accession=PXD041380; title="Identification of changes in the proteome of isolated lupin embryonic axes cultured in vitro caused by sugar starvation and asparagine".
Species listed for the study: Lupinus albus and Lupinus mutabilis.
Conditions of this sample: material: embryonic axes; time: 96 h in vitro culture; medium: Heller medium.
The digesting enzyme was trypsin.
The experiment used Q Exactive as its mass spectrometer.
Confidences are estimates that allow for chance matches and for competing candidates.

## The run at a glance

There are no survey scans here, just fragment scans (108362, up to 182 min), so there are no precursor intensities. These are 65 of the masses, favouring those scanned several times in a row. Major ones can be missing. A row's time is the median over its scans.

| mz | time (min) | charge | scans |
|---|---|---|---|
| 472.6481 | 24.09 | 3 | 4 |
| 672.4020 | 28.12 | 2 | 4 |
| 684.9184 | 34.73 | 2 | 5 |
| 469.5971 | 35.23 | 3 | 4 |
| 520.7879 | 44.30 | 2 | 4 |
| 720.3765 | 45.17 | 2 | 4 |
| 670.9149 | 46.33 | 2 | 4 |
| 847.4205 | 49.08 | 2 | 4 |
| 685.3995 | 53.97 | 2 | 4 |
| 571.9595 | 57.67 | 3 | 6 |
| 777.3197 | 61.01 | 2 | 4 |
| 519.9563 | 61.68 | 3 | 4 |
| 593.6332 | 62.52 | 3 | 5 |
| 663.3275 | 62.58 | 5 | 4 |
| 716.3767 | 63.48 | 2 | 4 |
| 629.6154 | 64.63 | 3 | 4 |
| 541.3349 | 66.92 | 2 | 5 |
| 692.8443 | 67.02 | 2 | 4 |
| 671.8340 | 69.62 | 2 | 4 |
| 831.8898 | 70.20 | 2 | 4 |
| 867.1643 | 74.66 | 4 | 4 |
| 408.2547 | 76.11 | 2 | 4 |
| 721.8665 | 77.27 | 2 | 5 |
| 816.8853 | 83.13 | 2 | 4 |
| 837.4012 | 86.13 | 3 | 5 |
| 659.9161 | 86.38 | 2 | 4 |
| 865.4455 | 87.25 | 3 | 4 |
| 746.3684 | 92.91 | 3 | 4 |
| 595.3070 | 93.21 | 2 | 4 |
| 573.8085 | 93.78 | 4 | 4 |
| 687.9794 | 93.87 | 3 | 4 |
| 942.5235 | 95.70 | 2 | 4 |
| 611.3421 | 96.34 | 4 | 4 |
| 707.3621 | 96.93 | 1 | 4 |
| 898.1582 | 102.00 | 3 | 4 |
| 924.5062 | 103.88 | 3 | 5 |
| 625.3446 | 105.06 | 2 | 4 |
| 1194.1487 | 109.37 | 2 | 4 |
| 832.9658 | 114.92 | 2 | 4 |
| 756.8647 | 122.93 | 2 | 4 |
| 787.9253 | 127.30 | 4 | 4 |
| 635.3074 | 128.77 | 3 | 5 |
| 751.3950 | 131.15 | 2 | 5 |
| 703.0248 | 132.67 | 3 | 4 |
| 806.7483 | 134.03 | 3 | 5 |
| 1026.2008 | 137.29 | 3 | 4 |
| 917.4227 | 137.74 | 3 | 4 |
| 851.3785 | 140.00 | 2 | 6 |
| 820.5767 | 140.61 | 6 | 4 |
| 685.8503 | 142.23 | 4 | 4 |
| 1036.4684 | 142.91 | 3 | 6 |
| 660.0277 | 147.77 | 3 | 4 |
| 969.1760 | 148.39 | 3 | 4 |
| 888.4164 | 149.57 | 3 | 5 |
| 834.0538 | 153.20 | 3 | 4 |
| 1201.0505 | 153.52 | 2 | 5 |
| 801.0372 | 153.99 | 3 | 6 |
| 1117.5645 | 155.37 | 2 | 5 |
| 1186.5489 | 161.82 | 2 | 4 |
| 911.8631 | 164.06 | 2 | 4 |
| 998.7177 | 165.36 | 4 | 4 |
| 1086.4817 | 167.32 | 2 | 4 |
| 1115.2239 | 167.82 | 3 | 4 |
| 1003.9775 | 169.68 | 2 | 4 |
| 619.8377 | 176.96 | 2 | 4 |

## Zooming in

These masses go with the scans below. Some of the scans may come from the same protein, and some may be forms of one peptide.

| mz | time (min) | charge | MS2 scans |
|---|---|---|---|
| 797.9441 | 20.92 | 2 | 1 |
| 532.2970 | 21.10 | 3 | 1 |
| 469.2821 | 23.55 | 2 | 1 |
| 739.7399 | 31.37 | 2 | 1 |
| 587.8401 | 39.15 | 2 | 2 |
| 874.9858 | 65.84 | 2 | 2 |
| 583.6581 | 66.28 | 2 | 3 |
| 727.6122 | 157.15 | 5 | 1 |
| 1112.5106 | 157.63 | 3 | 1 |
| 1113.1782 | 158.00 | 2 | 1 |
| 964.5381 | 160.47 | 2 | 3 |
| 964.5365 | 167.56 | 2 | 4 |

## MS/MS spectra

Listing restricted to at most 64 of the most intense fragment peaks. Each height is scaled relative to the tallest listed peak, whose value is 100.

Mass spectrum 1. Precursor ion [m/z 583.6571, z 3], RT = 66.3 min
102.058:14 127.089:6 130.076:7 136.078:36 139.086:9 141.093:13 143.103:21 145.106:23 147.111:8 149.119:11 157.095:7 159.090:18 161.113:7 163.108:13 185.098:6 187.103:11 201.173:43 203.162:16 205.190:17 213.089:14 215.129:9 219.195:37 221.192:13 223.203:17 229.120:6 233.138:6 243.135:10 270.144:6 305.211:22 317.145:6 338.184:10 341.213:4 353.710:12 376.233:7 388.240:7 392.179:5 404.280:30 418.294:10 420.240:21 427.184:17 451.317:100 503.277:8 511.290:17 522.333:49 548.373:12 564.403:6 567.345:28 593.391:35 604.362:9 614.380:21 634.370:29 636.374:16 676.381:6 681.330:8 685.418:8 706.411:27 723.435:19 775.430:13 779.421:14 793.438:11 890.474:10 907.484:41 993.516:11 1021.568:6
Possible sequences:
1. [iTRAQ8plex]-VYPDVDAAYK[iTRAQ8plex] (confidence 99%)
Fragment assignments: cleaved tag at 305.211, b1 at 404.280, int. PDVD at 427.184, y1 at 451.317, b2 at 567.345, y2 at 614.380, y3 at 685.418, b4 at 779.421, b6 at 993.516

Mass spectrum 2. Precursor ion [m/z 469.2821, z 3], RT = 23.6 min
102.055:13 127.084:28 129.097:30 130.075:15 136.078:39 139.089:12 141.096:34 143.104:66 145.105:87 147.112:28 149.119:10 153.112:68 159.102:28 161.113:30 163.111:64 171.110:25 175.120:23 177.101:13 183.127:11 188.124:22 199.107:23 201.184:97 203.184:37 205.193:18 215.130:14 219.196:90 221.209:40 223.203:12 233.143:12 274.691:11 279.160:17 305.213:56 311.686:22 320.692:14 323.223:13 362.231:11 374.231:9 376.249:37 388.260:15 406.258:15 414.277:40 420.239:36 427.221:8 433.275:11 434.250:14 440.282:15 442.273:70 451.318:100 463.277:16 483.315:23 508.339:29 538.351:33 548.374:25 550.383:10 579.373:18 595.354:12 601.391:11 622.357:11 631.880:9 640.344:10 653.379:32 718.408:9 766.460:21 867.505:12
Possible sequences:
1. [iTRAQ8plex]-HPTLDSK[iTRAQ8plex] (confidence 99%)
Fragment assignments: cleaved tag at 305.213, b3-H2O^2+ at 311.686, b3^2+ at 320.692, a1 at 414.277, int. PTLD at 427.221, b1 at 442.273, y1 at 451.318, precursor-H2O^3+ at 463.277, y2 at 538.351, b3-H2O at 622.357, y3 at 653.379, y4 at 766.460, y5 at 867.505

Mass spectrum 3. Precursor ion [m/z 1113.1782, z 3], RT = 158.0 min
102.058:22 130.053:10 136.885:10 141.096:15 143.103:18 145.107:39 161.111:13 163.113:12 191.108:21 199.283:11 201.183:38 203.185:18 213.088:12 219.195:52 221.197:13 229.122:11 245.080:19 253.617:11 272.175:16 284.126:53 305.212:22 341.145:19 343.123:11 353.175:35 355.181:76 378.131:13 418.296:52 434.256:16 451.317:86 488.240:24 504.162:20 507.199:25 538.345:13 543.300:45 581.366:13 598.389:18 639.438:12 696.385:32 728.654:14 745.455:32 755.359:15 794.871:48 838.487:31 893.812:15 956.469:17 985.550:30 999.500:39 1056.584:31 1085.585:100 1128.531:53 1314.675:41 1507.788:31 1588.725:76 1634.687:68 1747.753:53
Possible sequences:
1. [iTRAQ8plex]-IYDSTDEFDDEIPADC[Methylthio]APQDFFK[iTRAQ8plex] as its M+2 isotope (confidence 99%)
Fragment assignments: cleaved tag at 305.212, int. PQD at 341.145, int. FDD at 378.131, b1 at 418.296, y1 at 451.317, y6^2+ at 543.300, b2 at 581.366, y2 at 598.389, b3 at 696.385, y3 at 745.455, y11^2+ at 794.871, b6 at 999.500, y6 at 1085.585, b7 at 1128.531, y11 at 1588.725, b11 at 1634.687, b12 at 1747.753

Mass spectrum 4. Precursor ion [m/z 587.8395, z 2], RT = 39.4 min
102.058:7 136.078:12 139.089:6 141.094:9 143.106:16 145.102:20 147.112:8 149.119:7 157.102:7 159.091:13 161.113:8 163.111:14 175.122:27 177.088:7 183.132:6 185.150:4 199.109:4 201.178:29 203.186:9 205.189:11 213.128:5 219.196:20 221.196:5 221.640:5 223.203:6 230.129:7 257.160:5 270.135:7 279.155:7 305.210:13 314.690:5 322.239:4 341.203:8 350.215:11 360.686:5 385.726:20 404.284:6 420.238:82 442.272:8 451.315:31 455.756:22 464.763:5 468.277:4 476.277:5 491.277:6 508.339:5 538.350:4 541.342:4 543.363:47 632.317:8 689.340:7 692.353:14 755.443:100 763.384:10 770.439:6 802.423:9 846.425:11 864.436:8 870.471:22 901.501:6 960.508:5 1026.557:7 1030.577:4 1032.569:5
Possible sequences:
1. [iTRAQ8plex]-DPDGIVVR (confidence 98%)
Fragment assignments: y1 at 175.122, y2-NH3 at 257.160, b1 at 420.238, y5 at 543.363, b3 at 632.317, b4 at 689.340, y7 at 755.443, b5 at 802.423, b6 at 901.501

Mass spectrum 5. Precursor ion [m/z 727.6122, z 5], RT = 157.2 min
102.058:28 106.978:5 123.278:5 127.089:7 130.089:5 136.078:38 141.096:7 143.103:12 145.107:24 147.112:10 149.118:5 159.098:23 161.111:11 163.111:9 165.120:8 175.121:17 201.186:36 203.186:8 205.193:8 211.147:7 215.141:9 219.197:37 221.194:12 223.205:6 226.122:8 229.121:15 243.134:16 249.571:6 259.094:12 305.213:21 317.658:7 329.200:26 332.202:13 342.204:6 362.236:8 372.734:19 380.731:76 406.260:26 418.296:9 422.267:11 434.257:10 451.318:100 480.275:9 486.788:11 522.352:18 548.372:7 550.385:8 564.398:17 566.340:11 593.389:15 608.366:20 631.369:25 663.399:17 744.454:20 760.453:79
Possible sequences:
1. [iTRAQ8plex]-TPQLVELVEDDK[iTRAQ8plex]DVEELISLPPDK[iTRAQ8plex] (confidence 90%)
Fragment assignments: cleaved tag at 305.213, y3^2+ at 332.202, int. LVE at 342.204, y4^2+ at 380.731, b1 at 406.260, y1 at 451.318, y2 at 566.340, b3 at 631.369, y3 at 663.399, b4 at 744.454, y4 at 760.453

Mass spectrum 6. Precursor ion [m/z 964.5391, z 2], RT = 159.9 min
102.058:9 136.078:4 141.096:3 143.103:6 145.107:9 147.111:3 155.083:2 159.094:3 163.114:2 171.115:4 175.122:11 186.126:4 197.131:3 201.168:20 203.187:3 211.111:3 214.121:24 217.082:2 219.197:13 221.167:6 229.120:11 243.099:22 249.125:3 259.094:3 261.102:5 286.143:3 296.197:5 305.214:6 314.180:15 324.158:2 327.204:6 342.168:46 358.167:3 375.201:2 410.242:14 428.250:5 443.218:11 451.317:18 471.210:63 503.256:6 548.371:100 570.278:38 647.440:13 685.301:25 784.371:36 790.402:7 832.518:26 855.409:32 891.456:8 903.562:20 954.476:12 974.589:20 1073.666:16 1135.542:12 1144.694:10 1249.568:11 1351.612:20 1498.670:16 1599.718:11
Possible sequences:
1. [Acetyl]-AEVEVDVAVAAGQVPK[iTRAQ8plex] (confidence 99%)
Fragment assignments: int. EV at 229.120, b2 at 243.099, cleaved tag at 305.214, b3-H2O at 324.158, b3 at 342.168, y1 at 451.317, b4 at 471.210, y2 at 548.371, b5 at 570.278, y3 at 647.440, b6 at 685.301, b7 at 784.371, y5 at 832.518, b8 at 855.409, y6 at 903.562, b9 at 954.476, y7 at 974.589, y8 at 1073.666, b12-H2O at 1135.542, y9 at 1144.694

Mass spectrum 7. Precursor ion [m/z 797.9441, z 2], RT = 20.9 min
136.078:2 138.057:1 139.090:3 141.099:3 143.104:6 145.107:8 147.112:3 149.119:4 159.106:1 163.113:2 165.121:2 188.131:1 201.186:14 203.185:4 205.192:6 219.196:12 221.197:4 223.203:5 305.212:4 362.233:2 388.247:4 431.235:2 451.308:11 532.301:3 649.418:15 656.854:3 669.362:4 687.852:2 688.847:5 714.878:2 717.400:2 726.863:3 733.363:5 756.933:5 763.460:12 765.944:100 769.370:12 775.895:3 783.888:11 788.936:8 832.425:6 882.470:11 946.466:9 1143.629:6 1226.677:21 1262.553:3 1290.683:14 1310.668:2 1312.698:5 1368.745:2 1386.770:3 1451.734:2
Possible sequences:
1. [iTRAQ8plex]-M[Oxidation]GSHVNPTK[iTRAQ8plex] (confidence 99%)
Fragment assignments: cleaved tag at 305.212, b3-CH4SO at 532.301, y3 at 649.418, b4-CH4SO at 669.362, b4 at 733.363, y4 at 763.460, precursor-CH4SO^2+ at 765.944, precursor-H2O^2+ at 788.936, b5 at 832.425, b6-CH4SO at 882.470, b6 at 946.466, y8 at 1143.629

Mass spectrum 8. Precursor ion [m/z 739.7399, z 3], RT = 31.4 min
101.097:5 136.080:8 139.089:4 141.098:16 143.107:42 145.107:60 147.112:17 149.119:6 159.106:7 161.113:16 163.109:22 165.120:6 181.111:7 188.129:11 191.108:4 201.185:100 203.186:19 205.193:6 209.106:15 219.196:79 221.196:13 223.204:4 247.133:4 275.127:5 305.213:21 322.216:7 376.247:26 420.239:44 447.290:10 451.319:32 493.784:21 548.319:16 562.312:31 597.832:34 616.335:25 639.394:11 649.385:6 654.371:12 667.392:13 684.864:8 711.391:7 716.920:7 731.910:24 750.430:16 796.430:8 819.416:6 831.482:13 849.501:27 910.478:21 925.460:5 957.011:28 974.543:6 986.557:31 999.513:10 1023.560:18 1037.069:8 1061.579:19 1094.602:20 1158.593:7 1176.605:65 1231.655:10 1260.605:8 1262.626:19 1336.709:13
Possible sequences:
1. [iTRAQ8plex]-AATTTVHHAINESEK[iTRAQ8plex] (confidence 99%)
Fragment assignments: cleaved tag at 305.213, b1 at 376.247, b2 at 447.290, y1 at 451.319, b7^2+ at 493.784, b8^2+ at 562.312, b9^2+ at 597.832, y8^2+ at 616.335, b4 at 649.385, b10^2+ at 654.371, y3 at 667.392, y9^2+ at 684.864, b11^2+ at 711.391, b5 at 750.430, y4 at 796.430, b13^2+ at 819.416, b6-H2O at 831.482, b6 at 849.501, y5 at 910.478, b7 at 986.557, y6 at 1023.560, y7 at 1094.602, y8 at 1231.655

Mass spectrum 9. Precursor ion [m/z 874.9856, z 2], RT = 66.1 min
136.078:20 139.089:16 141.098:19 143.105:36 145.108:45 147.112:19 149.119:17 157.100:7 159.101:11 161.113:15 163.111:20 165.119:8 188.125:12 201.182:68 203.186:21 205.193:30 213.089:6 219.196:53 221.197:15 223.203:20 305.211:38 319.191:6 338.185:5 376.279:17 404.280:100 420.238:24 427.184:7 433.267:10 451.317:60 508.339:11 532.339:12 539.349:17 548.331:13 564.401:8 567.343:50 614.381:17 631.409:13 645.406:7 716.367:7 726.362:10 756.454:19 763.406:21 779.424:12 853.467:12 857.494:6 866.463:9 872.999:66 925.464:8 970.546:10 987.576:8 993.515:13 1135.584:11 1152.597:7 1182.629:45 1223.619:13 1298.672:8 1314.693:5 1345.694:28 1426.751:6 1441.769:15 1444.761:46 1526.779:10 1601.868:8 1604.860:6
Same neutral mass as scan 1, at another charge and at about the same time. Shared peaks include that scan's b1, b2, b4, b6, y1 and y2.
Possible sequences:
1. [iTRAQ8plex]-VYPDVDAAYK[iTRAQ8plex] (confidence 99%)
Fragment assignments: cleaved tag at 305.211, b1 at 404.280, int. PDVD at 427.184, y1 at 451.317, a2 at 539.349, b2 at 567.343, y2 at 614.381, y4 at 756.454, b4 at 779.424, y5-H2O at 853.467, y6 at 970.546, b6 at 993.515, b8 at 1135.584, y8 at 1182.629, y9 at 1345.694

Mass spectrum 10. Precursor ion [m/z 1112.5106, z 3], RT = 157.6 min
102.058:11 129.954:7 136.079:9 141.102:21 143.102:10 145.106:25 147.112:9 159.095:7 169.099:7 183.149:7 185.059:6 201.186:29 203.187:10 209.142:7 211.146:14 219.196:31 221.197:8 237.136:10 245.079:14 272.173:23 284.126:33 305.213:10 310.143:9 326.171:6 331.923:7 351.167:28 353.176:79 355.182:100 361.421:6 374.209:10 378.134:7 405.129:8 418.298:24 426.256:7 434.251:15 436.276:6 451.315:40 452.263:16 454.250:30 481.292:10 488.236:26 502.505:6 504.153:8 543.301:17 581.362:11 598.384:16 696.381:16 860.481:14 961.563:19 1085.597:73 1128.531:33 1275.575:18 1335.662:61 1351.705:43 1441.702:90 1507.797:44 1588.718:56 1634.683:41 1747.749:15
Possible sequences:
1. [iTRAQ8plex]-IYDSTDEFDDEIPADC[Methylthio]APQDFFK[iTRAQ8plex] (confidence 90%)
Fragment assignments: immonium Y at 136.079, int. PAD at 284.126, cleaved tag at 305.213, b1 at 418.298, y1 at 451.315, int. PADC[Methylthio]A at 504.153, y6^2+ at 543.301, b2 at 581.362, y2 at 598.384, b3 at 696.381, y4 at 860.481, y6 at 1085.597, b7 at 1128.531, y11 at 1588.718, b11 at 1634.683

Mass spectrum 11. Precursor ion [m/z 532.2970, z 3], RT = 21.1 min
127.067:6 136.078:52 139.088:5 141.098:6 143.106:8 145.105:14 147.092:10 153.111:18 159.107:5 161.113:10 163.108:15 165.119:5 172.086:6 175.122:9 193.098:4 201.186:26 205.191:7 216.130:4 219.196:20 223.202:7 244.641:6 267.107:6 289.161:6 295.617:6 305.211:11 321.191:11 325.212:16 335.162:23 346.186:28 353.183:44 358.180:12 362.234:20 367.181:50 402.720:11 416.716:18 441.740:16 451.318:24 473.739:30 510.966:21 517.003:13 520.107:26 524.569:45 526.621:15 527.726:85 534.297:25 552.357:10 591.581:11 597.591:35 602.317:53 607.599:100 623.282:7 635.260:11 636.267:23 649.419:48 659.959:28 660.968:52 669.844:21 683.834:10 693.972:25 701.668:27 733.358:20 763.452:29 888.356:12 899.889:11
Same neutral mass as scan 7, at another charge and at about the same time. Shared peaks include scan 7's b4, y3 and y4.
Possible sequences:
1. [iTRAQ8plex]-M[Oxidation]GSHVNPTK[iTRAQ8plex] (confidence 95%)
Fragment assignments: cleaved tag at 305.211, y3^2+ at 325.212, b4-H2O^2+ at 358.180, b4^2+ at 367.181, b5^2+ at 416.716, y1 at 451.318, b6^2+ at 473.739, precursor-CH4SO^3+ at 510.966, precursor-NH3^3+ at 526.621, y2 at 552.357, y3 at 649.419, b4 at 733.358, y4 at 763.452

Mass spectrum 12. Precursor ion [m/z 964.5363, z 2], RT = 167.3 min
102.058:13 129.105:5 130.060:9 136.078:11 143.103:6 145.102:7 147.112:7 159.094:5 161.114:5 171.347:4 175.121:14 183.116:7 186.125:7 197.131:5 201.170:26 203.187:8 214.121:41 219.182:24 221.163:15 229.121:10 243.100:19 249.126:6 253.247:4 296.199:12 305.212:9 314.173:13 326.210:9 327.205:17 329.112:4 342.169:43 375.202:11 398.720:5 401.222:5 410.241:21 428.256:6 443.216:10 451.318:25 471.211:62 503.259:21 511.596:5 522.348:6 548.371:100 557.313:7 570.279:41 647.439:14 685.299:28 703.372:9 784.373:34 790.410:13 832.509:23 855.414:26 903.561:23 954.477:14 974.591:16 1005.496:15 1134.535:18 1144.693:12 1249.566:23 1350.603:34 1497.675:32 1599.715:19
The same precursor as scan 6, but 7 min later. The peaks in common include scan 6's b9, y1, y2, y3, y5, y6, y7 and y9.
Possible sequences:
1. [Acetyl]-AEVEVDVAVAAGQVPK[iTRAQ8plex] (confidence 99%)
Fragment assignments: int. VP at 197.131, int. EV at 229.121, b2 at 243.100, cleaved tag at 305.212, a3 at 314.173, b3 at 342.169, a4 at 443.216, y1 at 451.318, b4 at 471.211, y2 at 548.371, b5 at 570.279, y3 at 647.439, b6 at 685.299, b7 at 784.373, y5 at 832.509, b8 at 855.414, y6 at 903.561, b9 at 954.477, y7 at 974.591, y9 at 1144.693

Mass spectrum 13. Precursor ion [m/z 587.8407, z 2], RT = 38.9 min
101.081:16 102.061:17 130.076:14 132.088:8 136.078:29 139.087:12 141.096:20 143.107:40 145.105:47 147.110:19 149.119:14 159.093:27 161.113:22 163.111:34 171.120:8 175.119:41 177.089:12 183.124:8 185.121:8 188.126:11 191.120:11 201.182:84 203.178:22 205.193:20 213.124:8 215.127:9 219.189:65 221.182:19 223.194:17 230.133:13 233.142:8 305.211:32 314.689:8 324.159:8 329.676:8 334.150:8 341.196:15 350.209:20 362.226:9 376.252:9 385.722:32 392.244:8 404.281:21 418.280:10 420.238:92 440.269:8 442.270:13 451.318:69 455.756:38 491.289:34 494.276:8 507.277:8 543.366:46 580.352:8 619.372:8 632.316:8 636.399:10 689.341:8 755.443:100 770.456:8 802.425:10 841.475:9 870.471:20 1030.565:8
Same precursor as scan 4. Shared peaks include that scan's b1, b3, b4, b5, y1, y5 and y7.
Possible sequences:
1. [iTRAQ8plex]-DPDGIVVR (confidence 95%)
Fragment assignments: y1 at 175.119, cleaved tag at 305.211, a1 at 392.244, b1 at 420.238, y5 at 543.366, b3 at 632.316, b4 at 689.341, y7 at 755.443, b5 at 802.425

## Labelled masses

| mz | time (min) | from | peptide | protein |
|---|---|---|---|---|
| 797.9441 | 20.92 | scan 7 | [iTRAQ8plex]-M[Oxidation]GSHVNPTK[iTRAQ8plex] | Putative glyoxalase/Bleomycin resistance protein/Dihydroxybiphenyl dioxygenase (A0A6A5PPW4) |
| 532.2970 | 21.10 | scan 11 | [iTRAQ8plex]-M[Oxidation]GSHVNPTK[iTRAQ8plex] | Putative glyoxalase/Bleomycin resistance protein/Dihydroxybiphenyl dioxygenase (A0A6A5PPW4) |
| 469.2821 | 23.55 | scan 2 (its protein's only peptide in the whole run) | [iTRAQ8plex]-HPTLDSK[iTRAQ8plex] | non-specific serine/threonine protein kinase (A0A6A4NYG0) (rests on one peptide) |
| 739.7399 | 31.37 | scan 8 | [iTRAQ8plex]-AATTTVHHAINESEK[iTRAQ8plex] | Putative dystrophin (A0A6A4PBF1) |
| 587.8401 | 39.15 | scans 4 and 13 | [iTRAQ8plex]-DPDGIVVR | a variant or close relative of Putative glyoxalase/Bleomycin resistance protein/Dihydroxybiphenyl dioxygenase (A0A6A5PPW4) |
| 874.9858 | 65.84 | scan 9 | [iTRAQ8plex]-VYPDVDAAYK[iTRAQ8plex] | Putative glyoxalase/Bleomycin resistance protein/Dihydroxybiphenyl dioxygenase (A0A6A5PPW4) |
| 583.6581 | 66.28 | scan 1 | [iTRAQ8plex]-VYPDVDAAYK[iTRAQ8plex] | Putative glyoxalase/Bleomycin resistance protein/Dihydroxybiphenyl dioxygenase (A0A6A5PPW4) |
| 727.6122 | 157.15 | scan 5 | [iTRAQ8plex]-TPQLVELVEDDK[iTRAQ8plex]DVEELISLPPDK[iTRAQ8plex] | Putative dystrophin (A0A6A4PBF1) |
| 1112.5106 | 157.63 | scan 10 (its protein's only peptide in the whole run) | [iTRAQ8plex]-IYDSTDEFDDEIPADC[Methylthio]APQDFFK[iTRAQ8plex] | Putative DnaJ domain-containing protein (A0A6A4PEB0) (rests on one peptide) |
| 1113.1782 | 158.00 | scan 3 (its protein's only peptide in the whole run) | [iTRAQ8plex]-IYDSTDEFDDEIPADC[Methylthio]APQDFFK[iTRAQ8plex] as its M+2 isotope | Putative DnaJ domain-containing protein (A0A6A4PEB0) (rests on one peptide) |
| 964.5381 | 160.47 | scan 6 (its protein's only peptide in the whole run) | [Acetyl]-AEVEVDVAVAAGQVPK[iTRAQ8plex] | Putative ribosomal protein S19/S15 (A0A6A5LUU3) (rests on one peptide) |
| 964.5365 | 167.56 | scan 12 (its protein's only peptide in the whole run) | [Acetyl]-AEVEVDVAVAAGQVPK[iTRAQ8plex] | Putative ribosomal protein S19/S15 (A0A6A5LUU3) (rests on one peptide) |

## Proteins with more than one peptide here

- Scans 1, 4, 7, 9, 11 and 13: 3 peptides of Putative glyoxalase/Bleomycin resistance protein/Dihydroxybiphenyl dioxygenase (Lalb_Chr01g0003741, A0A6A5PPW4, Lupinus albus) or of its close relatives.
- Scans 5 and 8: 2 peptides of Putative dystrophin (Lalb_Chr17g0349261, A0A6A4PBF1, Lupinus albus). These scans cover residues 111-125 and 248-271 of its 667 residues.